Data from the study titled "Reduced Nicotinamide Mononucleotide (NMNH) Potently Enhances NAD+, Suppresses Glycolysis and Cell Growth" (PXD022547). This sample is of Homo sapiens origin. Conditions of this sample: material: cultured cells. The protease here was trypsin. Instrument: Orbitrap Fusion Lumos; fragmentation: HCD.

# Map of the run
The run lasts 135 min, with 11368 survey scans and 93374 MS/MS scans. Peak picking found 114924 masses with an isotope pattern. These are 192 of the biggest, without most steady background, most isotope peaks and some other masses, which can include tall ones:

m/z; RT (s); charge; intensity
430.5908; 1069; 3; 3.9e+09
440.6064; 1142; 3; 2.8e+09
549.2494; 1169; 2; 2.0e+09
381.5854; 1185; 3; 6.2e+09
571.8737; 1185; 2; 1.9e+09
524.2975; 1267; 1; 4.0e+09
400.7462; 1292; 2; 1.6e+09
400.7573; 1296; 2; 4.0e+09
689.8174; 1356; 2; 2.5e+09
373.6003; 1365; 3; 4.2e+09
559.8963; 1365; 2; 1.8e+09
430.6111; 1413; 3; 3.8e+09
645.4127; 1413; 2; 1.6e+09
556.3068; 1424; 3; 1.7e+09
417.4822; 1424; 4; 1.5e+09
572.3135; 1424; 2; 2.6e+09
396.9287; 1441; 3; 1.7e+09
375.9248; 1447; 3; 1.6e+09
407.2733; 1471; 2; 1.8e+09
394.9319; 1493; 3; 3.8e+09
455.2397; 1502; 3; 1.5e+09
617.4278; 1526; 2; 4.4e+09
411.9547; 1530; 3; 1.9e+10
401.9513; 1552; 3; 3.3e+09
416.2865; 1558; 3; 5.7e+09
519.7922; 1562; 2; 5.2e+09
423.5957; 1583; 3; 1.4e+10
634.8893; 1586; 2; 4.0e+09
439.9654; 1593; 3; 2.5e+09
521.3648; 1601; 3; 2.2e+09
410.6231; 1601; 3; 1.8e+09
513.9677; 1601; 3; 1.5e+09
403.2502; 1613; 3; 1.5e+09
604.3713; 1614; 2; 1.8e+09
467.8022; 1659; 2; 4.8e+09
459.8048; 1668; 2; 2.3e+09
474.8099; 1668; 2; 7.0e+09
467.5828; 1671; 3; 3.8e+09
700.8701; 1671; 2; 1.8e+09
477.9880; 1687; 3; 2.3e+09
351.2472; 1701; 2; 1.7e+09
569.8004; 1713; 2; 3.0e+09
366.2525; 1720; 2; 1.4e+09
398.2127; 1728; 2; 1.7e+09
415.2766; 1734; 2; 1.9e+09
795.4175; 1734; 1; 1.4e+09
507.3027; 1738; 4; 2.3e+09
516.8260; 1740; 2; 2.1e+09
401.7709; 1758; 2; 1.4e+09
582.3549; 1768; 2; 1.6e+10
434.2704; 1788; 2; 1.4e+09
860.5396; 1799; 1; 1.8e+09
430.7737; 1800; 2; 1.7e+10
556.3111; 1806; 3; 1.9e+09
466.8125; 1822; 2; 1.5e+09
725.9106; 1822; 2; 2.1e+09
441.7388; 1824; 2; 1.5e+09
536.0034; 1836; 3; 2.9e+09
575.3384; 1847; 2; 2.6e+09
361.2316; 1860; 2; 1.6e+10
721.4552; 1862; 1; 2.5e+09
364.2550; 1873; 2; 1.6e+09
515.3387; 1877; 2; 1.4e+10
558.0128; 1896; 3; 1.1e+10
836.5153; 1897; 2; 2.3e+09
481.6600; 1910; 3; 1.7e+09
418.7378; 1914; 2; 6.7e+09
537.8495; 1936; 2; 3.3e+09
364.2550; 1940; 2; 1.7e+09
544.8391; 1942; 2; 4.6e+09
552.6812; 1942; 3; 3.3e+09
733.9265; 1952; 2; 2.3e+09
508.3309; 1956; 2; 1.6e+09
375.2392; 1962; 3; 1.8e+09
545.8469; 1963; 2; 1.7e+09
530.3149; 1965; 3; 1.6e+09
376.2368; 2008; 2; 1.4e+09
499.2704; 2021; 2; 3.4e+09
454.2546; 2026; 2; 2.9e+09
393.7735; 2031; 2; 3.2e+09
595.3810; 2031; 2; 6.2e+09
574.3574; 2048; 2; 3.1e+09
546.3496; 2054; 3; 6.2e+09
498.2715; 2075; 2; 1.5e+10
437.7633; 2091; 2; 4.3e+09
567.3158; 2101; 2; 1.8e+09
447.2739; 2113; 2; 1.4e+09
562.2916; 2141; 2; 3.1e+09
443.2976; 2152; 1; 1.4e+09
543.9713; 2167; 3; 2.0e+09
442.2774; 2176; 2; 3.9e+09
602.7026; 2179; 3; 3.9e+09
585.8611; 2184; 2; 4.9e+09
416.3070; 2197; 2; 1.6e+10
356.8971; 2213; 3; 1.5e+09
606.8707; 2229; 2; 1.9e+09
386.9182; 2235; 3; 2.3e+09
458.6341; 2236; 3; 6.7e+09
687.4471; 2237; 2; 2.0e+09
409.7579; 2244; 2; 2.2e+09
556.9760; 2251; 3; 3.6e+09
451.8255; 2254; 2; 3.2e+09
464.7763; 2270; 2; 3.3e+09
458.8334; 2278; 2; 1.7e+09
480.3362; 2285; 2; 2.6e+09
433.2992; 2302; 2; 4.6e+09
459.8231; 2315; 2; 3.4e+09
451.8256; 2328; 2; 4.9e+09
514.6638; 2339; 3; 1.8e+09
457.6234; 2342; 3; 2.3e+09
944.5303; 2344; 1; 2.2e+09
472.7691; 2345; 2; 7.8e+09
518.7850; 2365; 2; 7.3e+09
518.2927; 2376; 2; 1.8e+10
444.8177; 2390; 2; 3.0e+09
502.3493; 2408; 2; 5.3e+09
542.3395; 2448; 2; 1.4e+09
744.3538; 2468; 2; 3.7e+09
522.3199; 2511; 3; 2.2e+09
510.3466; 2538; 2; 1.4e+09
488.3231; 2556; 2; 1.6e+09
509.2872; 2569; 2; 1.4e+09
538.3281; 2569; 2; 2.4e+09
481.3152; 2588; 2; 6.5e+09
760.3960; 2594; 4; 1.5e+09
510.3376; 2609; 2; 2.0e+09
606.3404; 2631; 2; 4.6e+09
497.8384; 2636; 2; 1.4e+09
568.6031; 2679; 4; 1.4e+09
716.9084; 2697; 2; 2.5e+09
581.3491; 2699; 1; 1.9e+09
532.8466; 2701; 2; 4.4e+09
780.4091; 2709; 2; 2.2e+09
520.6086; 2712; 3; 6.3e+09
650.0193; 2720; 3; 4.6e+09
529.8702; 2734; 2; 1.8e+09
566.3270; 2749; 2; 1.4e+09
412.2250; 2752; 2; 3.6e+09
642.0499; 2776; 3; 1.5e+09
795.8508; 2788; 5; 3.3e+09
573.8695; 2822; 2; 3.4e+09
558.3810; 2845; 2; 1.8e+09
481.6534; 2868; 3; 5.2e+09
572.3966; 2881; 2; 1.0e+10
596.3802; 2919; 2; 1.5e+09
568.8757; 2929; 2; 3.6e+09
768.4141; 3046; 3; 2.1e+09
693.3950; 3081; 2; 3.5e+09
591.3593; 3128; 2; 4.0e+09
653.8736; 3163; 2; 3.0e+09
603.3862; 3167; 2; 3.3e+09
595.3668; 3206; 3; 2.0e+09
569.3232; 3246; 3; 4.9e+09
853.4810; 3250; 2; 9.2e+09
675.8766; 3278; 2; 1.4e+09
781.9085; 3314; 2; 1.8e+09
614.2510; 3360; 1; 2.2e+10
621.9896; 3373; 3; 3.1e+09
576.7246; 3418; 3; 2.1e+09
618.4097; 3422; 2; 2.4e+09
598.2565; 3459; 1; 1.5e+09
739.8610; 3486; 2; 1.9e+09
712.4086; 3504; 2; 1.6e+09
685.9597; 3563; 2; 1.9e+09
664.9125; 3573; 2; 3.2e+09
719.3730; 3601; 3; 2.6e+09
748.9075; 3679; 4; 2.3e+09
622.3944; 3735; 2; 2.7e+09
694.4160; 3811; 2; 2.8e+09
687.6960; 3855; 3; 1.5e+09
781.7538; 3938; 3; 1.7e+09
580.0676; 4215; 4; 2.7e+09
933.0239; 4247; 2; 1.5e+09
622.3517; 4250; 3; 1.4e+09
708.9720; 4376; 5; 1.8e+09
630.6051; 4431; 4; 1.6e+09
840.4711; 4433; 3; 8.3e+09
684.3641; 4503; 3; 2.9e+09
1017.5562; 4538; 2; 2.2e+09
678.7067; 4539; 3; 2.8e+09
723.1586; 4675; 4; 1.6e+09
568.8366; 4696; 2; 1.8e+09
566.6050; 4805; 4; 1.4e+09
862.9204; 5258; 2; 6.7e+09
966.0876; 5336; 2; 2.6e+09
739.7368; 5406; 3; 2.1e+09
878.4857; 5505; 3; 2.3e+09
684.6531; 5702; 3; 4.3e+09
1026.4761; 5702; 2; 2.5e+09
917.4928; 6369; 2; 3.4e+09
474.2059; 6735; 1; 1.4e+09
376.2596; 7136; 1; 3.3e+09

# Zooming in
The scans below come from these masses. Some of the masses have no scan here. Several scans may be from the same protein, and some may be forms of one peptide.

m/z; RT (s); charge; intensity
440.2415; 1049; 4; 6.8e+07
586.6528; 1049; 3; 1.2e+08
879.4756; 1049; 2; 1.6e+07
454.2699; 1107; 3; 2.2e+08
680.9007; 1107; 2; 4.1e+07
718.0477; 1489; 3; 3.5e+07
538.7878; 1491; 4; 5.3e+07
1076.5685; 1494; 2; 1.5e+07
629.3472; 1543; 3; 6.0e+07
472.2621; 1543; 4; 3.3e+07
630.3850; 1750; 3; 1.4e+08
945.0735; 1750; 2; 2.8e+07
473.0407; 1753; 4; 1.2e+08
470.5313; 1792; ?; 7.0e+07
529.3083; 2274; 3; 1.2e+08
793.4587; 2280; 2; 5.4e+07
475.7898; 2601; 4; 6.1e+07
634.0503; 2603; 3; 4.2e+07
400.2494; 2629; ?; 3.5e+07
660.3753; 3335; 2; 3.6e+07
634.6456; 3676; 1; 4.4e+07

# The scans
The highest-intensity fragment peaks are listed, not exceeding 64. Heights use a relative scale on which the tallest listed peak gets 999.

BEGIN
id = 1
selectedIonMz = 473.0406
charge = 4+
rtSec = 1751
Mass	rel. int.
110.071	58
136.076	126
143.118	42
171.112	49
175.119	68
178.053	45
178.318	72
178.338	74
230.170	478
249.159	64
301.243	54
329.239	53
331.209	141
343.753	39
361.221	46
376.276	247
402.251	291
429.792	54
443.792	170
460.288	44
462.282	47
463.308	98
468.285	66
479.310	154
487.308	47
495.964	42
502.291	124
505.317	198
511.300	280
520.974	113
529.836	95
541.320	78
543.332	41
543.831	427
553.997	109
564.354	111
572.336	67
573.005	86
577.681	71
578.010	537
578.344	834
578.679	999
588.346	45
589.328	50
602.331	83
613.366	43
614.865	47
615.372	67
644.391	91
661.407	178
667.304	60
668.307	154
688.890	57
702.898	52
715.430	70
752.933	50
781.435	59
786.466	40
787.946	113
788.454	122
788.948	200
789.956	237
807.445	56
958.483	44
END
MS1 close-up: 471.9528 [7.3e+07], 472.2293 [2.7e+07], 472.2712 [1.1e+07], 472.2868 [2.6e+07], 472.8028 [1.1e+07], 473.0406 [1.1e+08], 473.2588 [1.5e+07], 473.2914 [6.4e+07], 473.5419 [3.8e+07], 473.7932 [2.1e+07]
Possible peptides: {"(+229.16)-VK(+229.16)AEAEAAREK(+229.16)": 0.99}
From: Plectin (PLEC, Q15149)
Ions assigned: y1 = 376.276, y2 = 505.317, y5 2+ = 402.251, y7 2+ = 502.291, y9 2+ = 602.331, y10 3+ = 520.974, b1 = 329.239, b2 2+ = 343.753, b4 2+ = 443.792, b5 2+ = 479.310, b6 2+ = 543.831, b8 2+ = 614.865, b9 3+ = 462.282, y2-H2O = 487.308, y3-NH3 = 644.391, y4-NH3 = 715.430, y5-NH3 = 786.466, a1 = 301.243, intact tag = 230.170, b8 2+ iso1 = 615.372

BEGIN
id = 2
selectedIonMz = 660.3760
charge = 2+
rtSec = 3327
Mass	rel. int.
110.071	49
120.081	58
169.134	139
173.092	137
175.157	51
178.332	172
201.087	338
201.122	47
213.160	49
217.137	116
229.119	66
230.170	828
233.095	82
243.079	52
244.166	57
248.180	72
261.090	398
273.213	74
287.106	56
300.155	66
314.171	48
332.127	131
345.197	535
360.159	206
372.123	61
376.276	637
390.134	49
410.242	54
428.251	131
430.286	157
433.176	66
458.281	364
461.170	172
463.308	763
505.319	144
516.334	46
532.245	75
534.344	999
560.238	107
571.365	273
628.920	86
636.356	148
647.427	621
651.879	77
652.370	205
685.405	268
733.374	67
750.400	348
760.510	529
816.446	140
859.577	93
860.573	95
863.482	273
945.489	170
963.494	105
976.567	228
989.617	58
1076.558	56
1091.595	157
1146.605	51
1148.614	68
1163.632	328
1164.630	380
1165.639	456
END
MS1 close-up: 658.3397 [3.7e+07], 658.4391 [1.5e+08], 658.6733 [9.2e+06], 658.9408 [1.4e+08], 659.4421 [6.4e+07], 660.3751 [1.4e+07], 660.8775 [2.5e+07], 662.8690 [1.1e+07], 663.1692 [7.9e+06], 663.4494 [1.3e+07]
Possible peptides: {"AEMEVLLASK(+229.16)": 0.99}
From: Plectin (PLEC, Q15149)
Ions assigned: y1 = 376.276, y2 = 463.308, y3 = 534.344, y4 = 647.427, y5 = 760.510, y6 = 859.577, b2 = 201.087, b3 = 332.127, b4 = 461.170, b5 = 560.238, y3-H2O = 516.334, a2 = 173.092, a4 = 433.176, a5 = 532.245, int MEV = 360.159, int EME-H2O = 372.123, int EME = 390.134, intact tag = 230.170

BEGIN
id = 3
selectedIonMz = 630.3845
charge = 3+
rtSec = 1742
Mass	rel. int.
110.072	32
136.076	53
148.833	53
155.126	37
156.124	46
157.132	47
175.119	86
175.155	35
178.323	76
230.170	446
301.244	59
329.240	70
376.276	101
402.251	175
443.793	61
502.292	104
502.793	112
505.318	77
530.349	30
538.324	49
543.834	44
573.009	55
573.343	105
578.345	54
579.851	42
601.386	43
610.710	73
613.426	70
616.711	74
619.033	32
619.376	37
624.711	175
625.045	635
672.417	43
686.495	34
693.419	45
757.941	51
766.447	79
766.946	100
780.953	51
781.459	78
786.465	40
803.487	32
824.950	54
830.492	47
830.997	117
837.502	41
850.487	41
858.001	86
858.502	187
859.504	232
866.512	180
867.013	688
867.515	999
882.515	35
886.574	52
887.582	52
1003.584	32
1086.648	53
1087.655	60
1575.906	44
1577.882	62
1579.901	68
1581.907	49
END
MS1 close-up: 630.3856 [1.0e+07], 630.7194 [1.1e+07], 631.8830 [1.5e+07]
Same neutral mass as scan 1, in a different charge state and at about the same time. Recurring here: scan 1's b1, b4 2+, b6 2+, y1, y2, y5 2+ and y7 2+.
Possible peptides: {"(+229.16)-VK(+229.16)AEAEAAREK(+229.16)": 0.99}
From: Plectin (PLEC, Q15149)
Ions assigned: y1 = 376.276, y2 = 505.318, y5 = 803.487, y5 2+ = 402.251, y7 = 1003.584, y7 2+ = 502.292, y10 2+ = 780.953, b1 = 329.240, b2 = 686.495, b4 = 886.574, b4 2+ = 443.793, b6 = 1086.648, b6 2+ = 543.834, y5-NH3 = 786.465, a1 = 301.244, precursor-NH3 3+ = 624.711, intact tag = 230.170, y7 2+ iso1 = 502.793, y10 2+ iso1 = 781.459, b4 iso1 = 887.582, b6 iso1 = 1087.655

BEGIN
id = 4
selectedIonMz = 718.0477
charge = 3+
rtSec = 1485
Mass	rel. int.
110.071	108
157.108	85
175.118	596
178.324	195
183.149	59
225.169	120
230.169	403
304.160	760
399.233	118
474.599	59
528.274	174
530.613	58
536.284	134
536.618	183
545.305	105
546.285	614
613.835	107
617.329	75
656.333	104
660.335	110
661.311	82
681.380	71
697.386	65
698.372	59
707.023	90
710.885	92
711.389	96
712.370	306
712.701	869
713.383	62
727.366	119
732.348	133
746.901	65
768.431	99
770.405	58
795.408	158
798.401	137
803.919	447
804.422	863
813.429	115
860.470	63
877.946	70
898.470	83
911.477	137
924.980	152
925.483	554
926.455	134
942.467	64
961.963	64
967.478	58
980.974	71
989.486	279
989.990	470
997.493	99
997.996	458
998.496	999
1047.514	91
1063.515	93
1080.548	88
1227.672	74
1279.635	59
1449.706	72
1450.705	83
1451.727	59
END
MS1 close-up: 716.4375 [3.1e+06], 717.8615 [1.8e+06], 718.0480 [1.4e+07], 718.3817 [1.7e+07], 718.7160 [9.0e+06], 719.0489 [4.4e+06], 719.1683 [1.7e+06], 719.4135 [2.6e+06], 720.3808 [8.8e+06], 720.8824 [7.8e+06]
Possible peptides: {"RLEEQAAQHK(+229.16)ADIEER": 0.99}
From: Plectin (PLEC, Q15149)
Ions assigned: y1 = 175.118, y2 = 304.160, y4 = 546.285, y5 = 661.311, y6 = 732.348, y7 2+ = 545.305, y8 2+ = 613.835, y10 2+ = 713.383, b3 = 399.233, b4 = 528.274, b5 = 656.333, b6 = 727.366, b7 = 798.401, b8 = 926.455, b9 = 1063.515, b10 2+ = 710.885, b12 2+ = 803.919, b13 2+ = 860.470, b14 2+ = 924.980, y1-H2O = 157.108, y12-NH3 2+ = 804.422, y15-NH3 2+ = 989.990, b12-NH3 2+ = 795.408, a8 = 898.470, precursor-NH3 3+ = 712.370, int HK(+229.16)AD = 681.380, H immonium = 110.071, intact tag = 230.169, b10 2+ iso1 = 711.389

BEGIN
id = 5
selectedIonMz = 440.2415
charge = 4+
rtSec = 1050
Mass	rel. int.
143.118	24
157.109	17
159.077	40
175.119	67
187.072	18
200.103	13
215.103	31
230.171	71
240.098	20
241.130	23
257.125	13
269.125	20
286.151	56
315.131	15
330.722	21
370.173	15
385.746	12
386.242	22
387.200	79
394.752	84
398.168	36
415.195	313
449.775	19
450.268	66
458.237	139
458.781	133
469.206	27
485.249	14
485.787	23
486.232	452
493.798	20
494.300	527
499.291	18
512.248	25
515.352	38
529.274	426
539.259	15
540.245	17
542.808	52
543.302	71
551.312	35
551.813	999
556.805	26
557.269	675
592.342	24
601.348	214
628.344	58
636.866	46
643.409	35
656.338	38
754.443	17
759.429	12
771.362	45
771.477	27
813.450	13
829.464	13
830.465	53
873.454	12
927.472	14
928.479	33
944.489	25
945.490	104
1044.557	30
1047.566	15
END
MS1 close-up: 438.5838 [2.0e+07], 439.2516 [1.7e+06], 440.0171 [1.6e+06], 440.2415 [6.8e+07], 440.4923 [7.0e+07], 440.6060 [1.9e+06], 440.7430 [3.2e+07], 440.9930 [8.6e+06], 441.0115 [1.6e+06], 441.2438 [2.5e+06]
Possible peptides: {"REEAAVDAQQQK(+229.16)R": 0.99}
From: Plectin (PLEC, Q15149)
Ions assigned: y1 = 175.119, y3 2+ = 330.722, y4 2+ = 394.752, y5 2+ = 458.781, y6 2+ = 494.300, y7 2+ = 551.813, y8 2+ = 601.348, y9 2+ = 636.866, b2 = 286.151, b3 = 415.195, b4 = 486.232, b5 = 557.269, b6 = 656.338, b7 = 771.362, y1-H2O = 157.109, y2-NH3 = 515.352, y3-NH3 = 643.409, y4-NH3 2+ = 386.242, y5-NH3 2+ = 450.268, y6-NH3 2+ = 485.787, y7-H2O 2+ = 542.808, y7-NH3 2+ = 543.302, y8-H2O 2+ = 592.342, b2-NH3 = 269.125, b3-NH3 = 398.168, b4-NH3 = 469.206, b5-H2O = 539.259, b5-NH3 = 540.245, a3 = 387.200, a4 = 458.237, a5 = 529.274, a6 = 628.344, int DA-CO = 159.077, int DA = 187.072, int AQ = 200.103, int VD = 215.103, int QQ = 257.125, int DAQ = 315.131, intact tag = 230.171

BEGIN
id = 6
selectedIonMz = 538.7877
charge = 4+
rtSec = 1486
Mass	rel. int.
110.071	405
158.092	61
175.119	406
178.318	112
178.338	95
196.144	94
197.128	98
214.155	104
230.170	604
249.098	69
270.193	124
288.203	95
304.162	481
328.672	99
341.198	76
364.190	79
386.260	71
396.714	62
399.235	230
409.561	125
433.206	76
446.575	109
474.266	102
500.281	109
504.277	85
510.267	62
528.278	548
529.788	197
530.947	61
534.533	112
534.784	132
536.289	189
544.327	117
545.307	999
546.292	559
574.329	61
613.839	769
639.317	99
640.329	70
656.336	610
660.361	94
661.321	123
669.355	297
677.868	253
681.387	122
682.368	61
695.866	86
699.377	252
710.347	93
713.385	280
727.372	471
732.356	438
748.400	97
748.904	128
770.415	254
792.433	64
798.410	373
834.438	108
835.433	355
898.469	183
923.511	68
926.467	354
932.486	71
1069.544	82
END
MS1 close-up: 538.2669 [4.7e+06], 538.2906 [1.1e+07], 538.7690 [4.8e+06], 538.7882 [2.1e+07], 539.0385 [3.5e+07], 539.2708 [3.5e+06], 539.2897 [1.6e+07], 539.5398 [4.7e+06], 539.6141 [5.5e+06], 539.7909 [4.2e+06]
Same neutral mass as scan 4, in a different charge state and at about the same time. Shared peaks include that scan's y1, y2, y4, y5, y6, y7 2+, y8 2+ and y10 2+.
Possible peptides: {"RLEEQAAQHK(+229.16)ADIEER": 0.99}
From: Plectin (PLEC, Q15149)
Ions assigned: y1 = 175.119, y2 = 304.162, y3 = 433.206, y4 = 546.292, y5 = 661.321, y6 = 732.356, y7 2+ = 545.307, y8 2+ = 613.839, y8 3+ = 409.561, y9 2+ = 677.868, y10 2+ = 713.385, y11 2+ = 748.904, b2 = 270.193, b3 = 399.235, b4 = 528.278, b5 = 656.336, b5 2+ = 328.672, b6 = 727.372, b6 2+ = 364.190, b7 = 798.410, b8 = 926.467, b10 3+ = 474.266, b12 3+ = 536.289, y1-NH3 = 158.092, y9-NH3 2+ = 669.355, b4-H2O = 510.267, b6-NH3 = 710.347, a4 = 500.281, a6 = 699.377, a7 = 770.415, a8 = 898.469, precursor-NH3 4+ = 534.533, int K(+229.16)AD = 544.327, int HK(+229.16)AD = 681.387, H immonium = 110.071, intact tag = 230.170, precursor-NH3 4+ iso1 = 534.784

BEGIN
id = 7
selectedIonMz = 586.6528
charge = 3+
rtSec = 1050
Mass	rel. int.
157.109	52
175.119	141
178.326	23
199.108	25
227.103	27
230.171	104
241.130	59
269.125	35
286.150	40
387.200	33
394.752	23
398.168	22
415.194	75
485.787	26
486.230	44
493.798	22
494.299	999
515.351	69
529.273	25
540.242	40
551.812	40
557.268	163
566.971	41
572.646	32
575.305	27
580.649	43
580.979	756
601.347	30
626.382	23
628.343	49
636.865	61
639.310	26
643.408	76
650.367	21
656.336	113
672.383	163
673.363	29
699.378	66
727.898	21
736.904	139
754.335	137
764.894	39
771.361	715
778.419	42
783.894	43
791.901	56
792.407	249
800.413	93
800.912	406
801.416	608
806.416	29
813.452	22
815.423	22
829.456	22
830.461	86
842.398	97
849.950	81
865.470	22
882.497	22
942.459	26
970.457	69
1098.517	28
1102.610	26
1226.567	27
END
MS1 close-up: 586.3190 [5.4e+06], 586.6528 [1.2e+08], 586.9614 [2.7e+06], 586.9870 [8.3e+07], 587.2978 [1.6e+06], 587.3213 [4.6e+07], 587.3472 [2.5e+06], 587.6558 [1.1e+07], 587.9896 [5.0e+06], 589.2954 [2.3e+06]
Same neutral mass as scan 5, at another charge and at about the same time. The peaks in common include that scan's b6, b7, y1, y4 2+, y6 2+, y7 2+, y8 2+ and y9 2+.
Possible peptides: {"REEAAVDAQQQK(+229.16)R": 0.99}
From: Plectin (PLEC, Q15149)
Ions assigned: y1 = 175.119, y4 2+ = 394.752, y6 2+ = 494.299, y7 = 1102.610, y7 2+ = 551.812, y8 2+ = 601.347, y9 2+ = 636.865, y10 2+ = 672.383, y11 2+ = 736.904, y12 2+ = 801.416, b2 = 286.150, b3 = 415.194, b4 = 486.230, b5 = 557.268, b6 = 656.336, b7 = 771.361, b8 = 842.398, b9 = 970.457, b10 = 1098.517, b11 = 1226.567, y1-H2O = 157.109, y2-NH3 = 515.351, y3-NH3 = 643.408, y6-NH3 2+ = 485.787, y11-H2O 2+ = 727.898, b2-NH3 = 269.125, b3-NH3 = 398.168, b5-NH3 = 540.242, b6-NH3 = 639.310, b7-NH3 = 754.335, a3 = 387.200, a5 = 529.273, a6 = 628.343, a9 = 942.459, precursor-H2O 3+ = 580.649, precursor-NH3 3+ = 580.979, intact tag = 230.171

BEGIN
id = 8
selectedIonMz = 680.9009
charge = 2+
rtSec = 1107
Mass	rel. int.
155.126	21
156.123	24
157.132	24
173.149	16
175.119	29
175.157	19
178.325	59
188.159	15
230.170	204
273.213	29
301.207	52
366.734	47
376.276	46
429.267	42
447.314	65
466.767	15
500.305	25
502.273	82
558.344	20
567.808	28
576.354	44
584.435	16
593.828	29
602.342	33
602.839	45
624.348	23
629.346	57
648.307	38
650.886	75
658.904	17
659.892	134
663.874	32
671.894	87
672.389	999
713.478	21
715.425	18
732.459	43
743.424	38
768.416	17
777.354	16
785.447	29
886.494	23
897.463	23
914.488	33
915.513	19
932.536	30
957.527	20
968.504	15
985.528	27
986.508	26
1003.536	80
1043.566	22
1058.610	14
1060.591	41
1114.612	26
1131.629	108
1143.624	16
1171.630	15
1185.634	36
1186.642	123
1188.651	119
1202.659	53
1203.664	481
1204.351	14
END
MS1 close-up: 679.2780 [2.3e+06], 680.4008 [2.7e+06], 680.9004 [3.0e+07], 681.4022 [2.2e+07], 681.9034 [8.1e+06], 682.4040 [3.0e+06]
Possible peptides: {"(+229.16)-AQAEREAK(+229.16)": 0.99}
From: Plectin (PLEC, Q15149)
Ions assigned: y1 = 376.276, y2 = 447.314, y3 = 576.354, y4 = 732.459, y4 2+ = 366.734, y6 = 932.536, y6 2+ = 466.767, y7 = 1060.591, b1 = 301.207, b2 = 429.267, b3 = 500.305, b4 = 629.346, b5 = 785.447, b6 = 914.488, b7 = 985.528, y3-H2O = 558.344, y4-NH3 = 715.425, y6-NH3 = 915.513, y7-NH3 = 1043.566, b5-NH3 = 768.416, b6-NH3 = 897.463, b7-NH3 = 968.504, a1 = 273.213, a6 = 886.494, a7 = 957.527, precursor-H2O 2+ = 671.894, precursor-NH3 2+ = 672.389, intact tag = 230.170

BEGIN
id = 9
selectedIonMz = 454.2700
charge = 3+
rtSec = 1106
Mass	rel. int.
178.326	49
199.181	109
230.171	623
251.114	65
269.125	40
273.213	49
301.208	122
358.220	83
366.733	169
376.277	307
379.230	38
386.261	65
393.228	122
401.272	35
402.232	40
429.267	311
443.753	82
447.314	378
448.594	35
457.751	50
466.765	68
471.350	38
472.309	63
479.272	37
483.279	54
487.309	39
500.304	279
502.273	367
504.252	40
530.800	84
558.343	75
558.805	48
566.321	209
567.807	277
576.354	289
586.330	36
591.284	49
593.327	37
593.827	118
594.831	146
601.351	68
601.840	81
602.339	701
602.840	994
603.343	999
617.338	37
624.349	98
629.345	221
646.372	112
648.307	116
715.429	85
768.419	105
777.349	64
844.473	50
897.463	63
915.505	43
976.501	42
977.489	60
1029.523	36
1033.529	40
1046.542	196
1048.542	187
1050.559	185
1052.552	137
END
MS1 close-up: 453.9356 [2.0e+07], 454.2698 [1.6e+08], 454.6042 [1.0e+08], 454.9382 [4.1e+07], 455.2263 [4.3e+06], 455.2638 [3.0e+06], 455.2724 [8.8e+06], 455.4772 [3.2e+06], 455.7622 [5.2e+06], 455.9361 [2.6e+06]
Same neutral mass as scan 8, in a different charge state and at about the same time. Recurring here: scan 8's b1, b2, b3, b4, y1, y2, y3 and y4 2+.
Possible peptides: {"(+229.16)-AQAEREAK(+229.16)": 0.99}
From: Plectin (PLEC, Q15149)
Ions assigned: y1 = 376.277, y2 = 447.314, y3 = 576.354, y4 2+ = 366.733, y7 2+ = 530.800, b1 = 301.208, b2 = 429.267, b3 = 500.304, b4 = 629.345, b5 2+ = 393.228, b6 2+ = 457.751, y3-H2O = 558.343, y4-NH3 = 715.429, y4-NH3 2+ = 358.220, y5-NH3 = 844.473, y6-NH3 = 915.505, b3-NH3 = 483.279, b5-NH3 = 768.419, b6-NH3 = 897.463, a1 = 273.213, a2 = 401.272, a3 = 472.309, a4 = 601.351, precursor-NH3 3+ = 448.594, intact tag = 230.171

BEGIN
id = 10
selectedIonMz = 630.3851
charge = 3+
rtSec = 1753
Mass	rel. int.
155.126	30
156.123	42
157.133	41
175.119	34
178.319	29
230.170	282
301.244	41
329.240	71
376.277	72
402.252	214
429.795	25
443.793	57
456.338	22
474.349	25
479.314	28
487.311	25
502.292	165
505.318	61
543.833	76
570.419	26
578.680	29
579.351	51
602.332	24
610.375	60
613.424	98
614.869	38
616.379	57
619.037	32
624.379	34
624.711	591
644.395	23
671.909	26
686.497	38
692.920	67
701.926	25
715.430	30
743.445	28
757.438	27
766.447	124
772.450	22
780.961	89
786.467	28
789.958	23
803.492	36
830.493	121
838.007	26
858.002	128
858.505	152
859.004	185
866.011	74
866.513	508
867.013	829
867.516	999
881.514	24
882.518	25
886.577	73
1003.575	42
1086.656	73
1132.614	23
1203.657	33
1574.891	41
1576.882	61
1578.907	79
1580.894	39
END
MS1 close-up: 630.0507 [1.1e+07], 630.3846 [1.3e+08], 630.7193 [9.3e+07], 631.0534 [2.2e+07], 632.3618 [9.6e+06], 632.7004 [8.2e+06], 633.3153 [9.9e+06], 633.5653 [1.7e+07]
Same neutral mass as scan 1, in a different charge state and at about the same time. Recurring here: scan 1's b5 2+, b6 2+, b8 2+, y1, y2, y5 2+, y7 2+ and y9 2+.
Possible peptides: {"(+229.16)-VK(+229.16)AEAEAAREK(+229.16)": 0.99}
From: Plectin (PLEC, Q15149)
Ions assigned: y1 = 376.277, y2 = 505.318, y5 = 803.492, y5 2+ = 402.252, y7 = 1003.575, y7 2+ = 502.292, y8 = 1132.614, y9 = 1203.657, y9 2+ = 602.332, y10 2+ = 780.961, b1 = 329.240, b2 = 686.497, b4 = 886.577, b4 2+ = 443.793, b5 2+ = 479.314, b6 = 1086.656, b6 2+ = 543.833, b7 2+ = 579.351, b8 2+ = 614.869, b9 2+ = 692.920, b10 2+ = 757.438, y2-H2O = 487.311, y3-NH3 = 644.395, y4-NH3 = 715.430, y5-NH3 = 786.467, y10-NH3 2+ = 772.450, a1 = 301.244, precursor-H2O 3+ = 624.379, precursor-NH3 3+ = 624.711, intact tag = 230.170

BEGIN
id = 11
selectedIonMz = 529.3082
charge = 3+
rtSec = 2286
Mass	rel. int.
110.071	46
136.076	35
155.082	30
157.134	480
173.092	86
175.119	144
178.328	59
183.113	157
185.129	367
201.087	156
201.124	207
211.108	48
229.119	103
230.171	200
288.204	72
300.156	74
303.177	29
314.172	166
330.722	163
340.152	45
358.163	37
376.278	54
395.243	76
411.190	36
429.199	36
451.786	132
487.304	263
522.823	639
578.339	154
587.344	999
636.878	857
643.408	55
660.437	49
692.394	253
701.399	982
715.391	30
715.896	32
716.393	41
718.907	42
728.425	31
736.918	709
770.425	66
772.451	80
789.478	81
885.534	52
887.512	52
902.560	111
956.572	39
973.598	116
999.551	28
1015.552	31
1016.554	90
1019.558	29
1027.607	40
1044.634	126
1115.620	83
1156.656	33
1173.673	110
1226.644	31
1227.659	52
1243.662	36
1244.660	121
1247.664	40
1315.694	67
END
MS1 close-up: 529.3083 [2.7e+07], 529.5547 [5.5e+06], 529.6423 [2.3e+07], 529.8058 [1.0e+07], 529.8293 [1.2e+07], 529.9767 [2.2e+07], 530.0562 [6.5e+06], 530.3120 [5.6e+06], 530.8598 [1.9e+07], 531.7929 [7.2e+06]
Possible peptides: {"LAEVEAALEK(+229.16)QR": 0.99}
From: Plectin (PLEC, Q15149)
Ions assigned: y1 = 175.119, y2 = 303.177, y3 = 660.437, y3 2+ = 330.722, y4 = 789.478, y4 2+ = 395.243, y5 = 902.560, y5 2+ = 451.786, y6 = 973.598, y6 2+ = 487.304, y7 = 1044.634, y7 2+ = 522.823, y8 = 1173.673, y8 2+ = 587.344, y9 2+ = 636.878, y10 2+ = 701.399, y11 2+ = 736.918, b2 = 185.129, b3 = 314.172, y3-NH3 = 643.408, y4-NH3 = 772.451, y5-NH3 = 885.534, y6-NH3 = 956.572, y7-NH3 = 1027.607, y8-NH3 = 1156.656, y8-H2O 2+ = 578.339, y10-H2O 2+ = 692.394, a2 = 157.134, int AE-CO = 173.092, int AE = 201.087, int EV-CO = 201.124, int EV-H2O = 211.108, int EV = 229.119, int AEV = 300.156, int EVE-H2O = 340.152, int EVE = 358.163, int AEVE = 429.199, intact tag = 230.171

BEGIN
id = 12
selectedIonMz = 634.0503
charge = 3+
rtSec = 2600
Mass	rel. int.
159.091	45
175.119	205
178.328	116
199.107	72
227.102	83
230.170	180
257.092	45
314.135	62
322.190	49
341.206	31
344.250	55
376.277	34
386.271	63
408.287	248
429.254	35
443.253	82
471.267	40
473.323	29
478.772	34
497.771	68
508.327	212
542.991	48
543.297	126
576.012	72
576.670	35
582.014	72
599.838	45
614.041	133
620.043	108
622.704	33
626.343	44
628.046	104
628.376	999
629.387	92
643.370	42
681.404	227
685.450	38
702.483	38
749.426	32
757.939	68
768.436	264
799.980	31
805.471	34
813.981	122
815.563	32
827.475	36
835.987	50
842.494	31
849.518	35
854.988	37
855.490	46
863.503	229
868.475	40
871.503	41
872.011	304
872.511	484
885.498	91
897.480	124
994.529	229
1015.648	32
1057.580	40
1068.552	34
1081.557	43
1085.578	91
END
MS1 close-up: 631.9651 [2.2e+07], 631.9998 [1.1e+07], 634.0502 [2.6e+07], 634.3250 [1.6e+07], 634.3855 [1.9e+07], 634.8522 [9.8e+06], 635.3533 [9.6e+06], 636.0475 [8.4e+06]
Possible peptides: {"(+229.16)-RQELEAELAK(+229.16)VR": 0.99}
From: Plectin (PLEC, Q15149)
Ions assigned: y1 = 175.119, y4 = 702.483, y5 = 815.563, y5 2+ = 408.287, y7 = 1015.648, y7 2+ = 508.327, y9 2+ = 629.387, y11 2+ = 757.939, b1 = 386.271, b3 = 643.370, b3 2+ = 322.190, b5 = 885.498, b5 2+ = 443.253, b6 2+ = 478.772, b7 = 1085.578, b7 2+ = 543.297, b8 2+ = 599.838, b10 2+ = 813.981, y4-NH3 = 685.450, y11-NH3 2+ = 749.426, b3-NH3 = 626.343, b5-NH3 = 868.475, b7-NH3 = 1068.552, b10-NH3 2+ = 805.471, a7 = 1057.580, precursor-H2O 3+ = 628.046, precursor-NH3 3+ = 628.376, intact tag = 230.170

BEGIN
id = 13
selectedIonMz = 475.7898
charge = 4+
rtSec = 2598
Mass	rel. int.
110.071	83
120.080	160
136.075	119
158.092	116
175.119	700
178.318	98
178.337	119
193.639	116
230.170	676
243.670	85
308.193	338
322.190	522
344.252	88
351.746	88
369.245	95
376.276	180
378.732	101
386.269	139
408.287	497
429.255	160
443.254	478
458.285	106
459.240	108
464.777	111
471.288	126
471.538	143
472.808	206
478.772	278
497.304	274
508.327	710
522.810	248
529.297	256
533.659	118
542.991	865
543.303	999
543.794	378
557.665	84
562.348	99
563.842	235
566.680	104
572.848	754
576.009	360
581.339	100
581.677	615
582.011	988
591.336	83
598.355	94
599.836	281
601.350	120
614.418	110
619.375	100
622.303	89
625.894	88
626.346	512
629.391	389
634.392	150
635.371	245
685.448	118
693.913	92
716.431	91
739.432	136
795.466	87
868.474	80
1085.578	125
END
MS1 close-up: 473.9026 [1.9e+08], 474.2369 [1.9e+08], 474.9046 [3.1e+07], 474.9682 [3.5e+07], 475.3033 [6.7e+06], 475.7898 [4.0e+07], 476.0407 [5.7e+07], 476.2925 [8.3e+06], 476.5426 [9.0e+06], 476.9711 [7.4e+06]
The same neutral mass as scan 12, at another charge and at about the same time. Shared peaks include that scan's b5 2+, b6 2+, b7, b8 2+, y1, y5 2+, y7 2+ and y9 2+.
Possible peptides: {"(+229.16)-RQELEAELAK(+229.16)VR": 0.99}
From: Plectin (PLEC, Q15149)
Ions assigned: y1 = 175.119, y4 2+ = 351.746, y5 2+ = 408.287, y6 2+ = 472.808, y7 2+ = 508.327, y8 2+ = 572.848, y9 2+ = 629.391, y10 2+ = 693.913, b1 = 386.269, b1 2+ = 193.639, b3 2+ = 322.190, b4 2+ = 378.732, b5 2+ = 443.254, b6 2+ = 478.772, b7 = 1085.578, b8 2+ = 599.836, b10 3+ = 542.991, b11 3+ = 576.009, y1-NH3 = 158.092, y3-NH3 = 614.418, y8-H2O 2+ = 563.842, b2-NH3 = 497.304, b3-NH3 = 626.346, b4-NH3 = 739.432, b5-NH3 = 868.474, precursor-H2O 4+ = 471.288, precursor-NH3 4+ = 471.538, intact tag = 230.170

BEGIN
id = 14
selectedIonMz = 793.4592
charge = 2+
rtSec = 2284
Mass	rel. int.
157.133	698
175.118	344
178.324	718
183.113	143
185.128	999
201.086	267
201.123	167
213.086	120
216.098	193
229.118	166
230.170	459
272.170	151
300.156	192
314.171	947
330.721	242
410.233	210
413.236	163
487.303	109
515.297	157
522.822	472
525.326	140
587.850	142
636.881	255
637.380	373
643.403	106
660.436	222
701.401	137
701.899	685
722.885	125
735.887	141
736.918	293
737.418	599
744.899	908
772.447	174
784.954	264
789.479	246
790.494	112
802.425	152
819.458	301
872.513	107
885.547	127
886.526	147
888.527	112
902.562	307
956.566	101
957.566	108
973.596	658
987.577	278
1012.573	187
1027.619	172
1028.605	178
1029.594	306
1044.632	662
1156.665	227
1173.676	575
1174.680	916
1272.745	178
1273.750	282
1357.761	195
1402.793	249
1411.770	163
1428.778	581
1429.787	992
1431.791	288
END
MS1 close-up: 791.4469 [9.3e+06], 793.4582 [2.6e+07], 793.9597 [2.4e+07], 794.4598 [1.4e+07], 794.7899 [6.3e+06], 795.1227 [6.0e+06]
Same neutral mass as scan 11, in a different charge state and at about the same time. Recurring here: that scan's y6, y6 2+, y7, y7 2+, y8, y9 2+, y10 2+ and y11 2+.
Possible peptides: {"LAEVEAALEK(+229.16)QR": 0.99}
From: Plectin (PLEC, Q15149)
Ions assigned: y1 = 175.118, y3 = 660.436, y4 = 789.479, y5 = 902.562, y6 = 973.596, y6 2+ = 487.303, y7 = 1044.632, y7 2+ = 522.822, y8 = 1173.676, y9 = 1272.745, y9 2+ = 636.881, y10 2+ = 701.401, y11 2+ = 736.918, b2 = 185.128, b3 = 314.171, b4 = 413.236, y3-NH3 = 643.403, y4-NH3 = 772.447, y6-NH3 = 956.566, y7-NH3 = 1027.619, y8-NH3 = 1156.665, a2 = 157.133, precursor-NH3 2+ = 784.954, int AE = 201.086, int EV-CO = 201.123, int EV = 229.118, int AEV = 300.156, intact tag = 230.170, y9 2+ iso1 = 637.380, y6-NH3 iso1 = 957.566

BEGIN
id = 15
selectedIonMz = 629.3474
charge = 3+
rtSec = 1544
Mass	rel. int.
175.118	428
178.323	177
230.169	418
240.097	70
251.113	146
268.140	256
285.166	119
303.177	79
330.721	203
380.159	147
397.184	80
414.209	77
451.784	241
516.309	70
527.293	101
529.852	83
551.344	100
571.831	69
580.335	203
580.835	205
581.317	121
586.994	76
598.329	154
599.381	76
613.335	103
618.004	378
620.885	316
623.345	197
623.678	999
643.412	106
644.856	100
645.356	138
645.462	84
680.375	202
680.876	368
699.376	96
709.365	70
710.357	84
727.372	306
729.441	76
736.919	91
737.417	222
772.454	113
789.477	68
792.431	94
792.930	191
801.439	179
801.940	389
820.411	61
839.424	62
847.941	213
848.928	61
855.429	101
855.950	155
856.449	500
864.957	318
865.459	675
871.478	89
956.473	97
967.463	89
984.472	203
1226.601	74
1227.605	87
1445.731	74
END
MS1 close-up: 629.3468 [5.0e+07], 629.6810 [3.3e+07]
Possible peptides: {"QRELAEQELEK(+229.16)QR": 0.99}
From: Plectin (PLEC, Q15149)
Ions assigned: y1 = 175.118, y2 = 303.177, y3 2+ = 330.721, y4 = 789.477, y5 2+ = 451.784, y6 2+ = 516.309, y7 2+ = 580.335, y8 2+ = 644.856, y9 2+ = 680.375, y10 2+ = 736.919, y11 2+ = 801.439, b2 = 285.166, b3 = 414.209, b4 = 527.293, b5 = 598.329, b6 = 727.372, b7 = 855.429, b8 = 984.472, b10 = 1226.601, b11 2+ = 792.431, y3-NH3 = 643.412, y4-NH3 = 772.454, y11-NH3 2+ = 792.930, b2-NH3 = 268.140, b3-NH3 = 397.184, b6-H2O = 709.365, b12-NH3 2+ = 847.941, a6 = 699.376, a8 = 956.473, precursor-H2O 3+ = 623.345, precursor-NH3 3+ = 623.678, intact tag = 230.169, y7 2+ iso1 = 580.835, y8 2+ iso1 = 645.356, b10 iso1 = 1227.605

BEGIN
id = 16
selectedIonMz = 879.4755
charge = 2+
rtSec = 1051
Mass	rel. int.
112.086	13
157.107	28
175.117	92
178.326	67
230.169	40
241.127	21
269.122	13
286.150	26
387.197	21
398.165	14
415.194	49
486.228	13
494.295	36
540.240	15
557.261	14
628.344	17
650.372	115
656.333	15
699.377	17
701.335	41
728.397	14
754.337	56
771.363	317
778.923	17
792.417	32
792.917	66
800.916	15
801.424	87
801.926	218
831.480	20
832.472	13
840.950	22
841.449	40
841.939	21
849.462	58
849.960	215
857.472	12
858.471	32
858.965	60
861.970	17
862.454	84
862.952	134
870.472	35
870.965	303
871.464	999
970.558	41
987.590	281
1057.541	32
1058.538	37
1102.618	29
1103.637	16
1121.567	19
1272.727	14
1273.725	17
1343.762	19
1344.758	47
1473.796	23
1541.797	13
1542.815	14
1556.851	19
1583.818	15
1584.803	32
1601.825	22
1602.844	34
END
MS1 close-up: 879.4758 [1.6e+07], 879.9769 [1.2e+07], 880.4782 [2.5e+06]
Same neutral mass as scan 7, in a different charge state and at about the same time. Shared peaks include scan 7's b4, b5, b6, b7, y1, y6 2+, y7 and y12 2+.
Possible peptides: {"REEAAVDAQQQK(+229.16)R": 0.99}
From: Plectin (PLEC, Q15149)
Ions assigned: y1 = 175.117, y6 = 987.590, y6 2+ = 494.295, y7 = 1102.618, y9 = 1272.727, y10 = 1343.762, y12 = 1601.825, y12 2+ = 801.424, b2 = 286.150, b3 = 415.194, b4 = 486.228, b5 = 557.261, b6 = 656.333, b7 = 771.363, b12 = 1583.818, b12 2+ = 792.417, y1-H2O = 157.107, y6-NH3 = 970.558, y9-NH3 2+ = 628.344, y11-NH3 2+ = 728.397, y12-NH3 = 1584.803, y12-NH3 2+ = 792.917, b2-NH3 = 269.122, b3-NH3 = 398.165, b5-NH3 = 540.240, b7-NH3 = 754.337, a3 = 387.197, precursor-H2O 2+ = 870.472, precursor-NH3 2+ = 870.965, R-NH3 immonium = 112.086, intact tag = 230.169, y9 iso1 = 1273.725

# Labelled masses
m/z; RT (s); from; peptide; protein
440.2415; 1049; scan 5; REEAAVDAQQQK(+229.16)R; PLEC
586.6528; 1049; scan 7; REEAAVDAQQQK(+229.16)R; PLEC
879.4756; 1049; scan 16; REEAAVDAQQQK(+229.16)R; PLEC
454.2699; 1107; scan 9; (+229.16)-AQAEREAK(+229.16); PLEC
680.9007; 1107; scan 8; (+229.16)-AQAEREAK(+229.16); PLEC
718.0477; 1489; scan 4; RLEEQAAQHK(+229.16)ADIEER; PLEC
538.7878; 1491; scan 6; RLEEQAAQHK(+229.16)ADIEER; PLEC
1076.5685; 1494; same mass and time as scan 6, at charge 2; RLEEQAAQHK(+229.16)ADIEER; PLEC
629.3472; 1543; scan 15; QRELAEQELEK(+229.16)QR; PLEC
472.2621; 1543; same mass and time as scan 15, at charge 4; QRELAEQELEK(+229.16)QR; PLEC
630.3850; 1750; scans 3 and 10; (+229.16)-VK(+229.16)AEAEAAREK(+229.16); PLEC
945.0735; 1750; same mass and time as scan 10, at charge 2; (+229.16)-VK(+229.16)AEAEAAREK(+229.16); PLEC
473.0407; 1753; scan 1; (+229.16)-VK(+229.16)AEAEAAREK(+229.16); PLEC
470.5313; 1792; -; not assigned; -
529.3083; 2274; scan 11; LAEVEAALEK(+229.16)QR; PLEC
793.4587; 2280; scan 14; LAEVEAALEK(+229.16)QR; PLEC
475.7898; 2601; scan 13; (+229.16)-RQELEAELAK(+229.16)VR; PLEC
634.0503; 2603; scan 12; (+229.16)-RQELEAELAK(+229.16)VR; PLEC
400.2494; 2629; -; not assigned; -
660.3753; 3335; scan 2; AEMEVLLASK(+229.16); PLEC
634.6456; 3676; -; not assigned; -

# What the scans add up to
- Scans 1, 2, 3, 4, 5, 6, 7, 8, 9, 10, 11, 12, 13, 14, 15 and 16: 8 peptides of Plectin (PLEC, Q15149). These scans cover residues 1499-1510, 1521-1528, 1541-1553, 1658-1668, 1823-1835, 1887-1908 and 2016-2031 of its 4684 residues.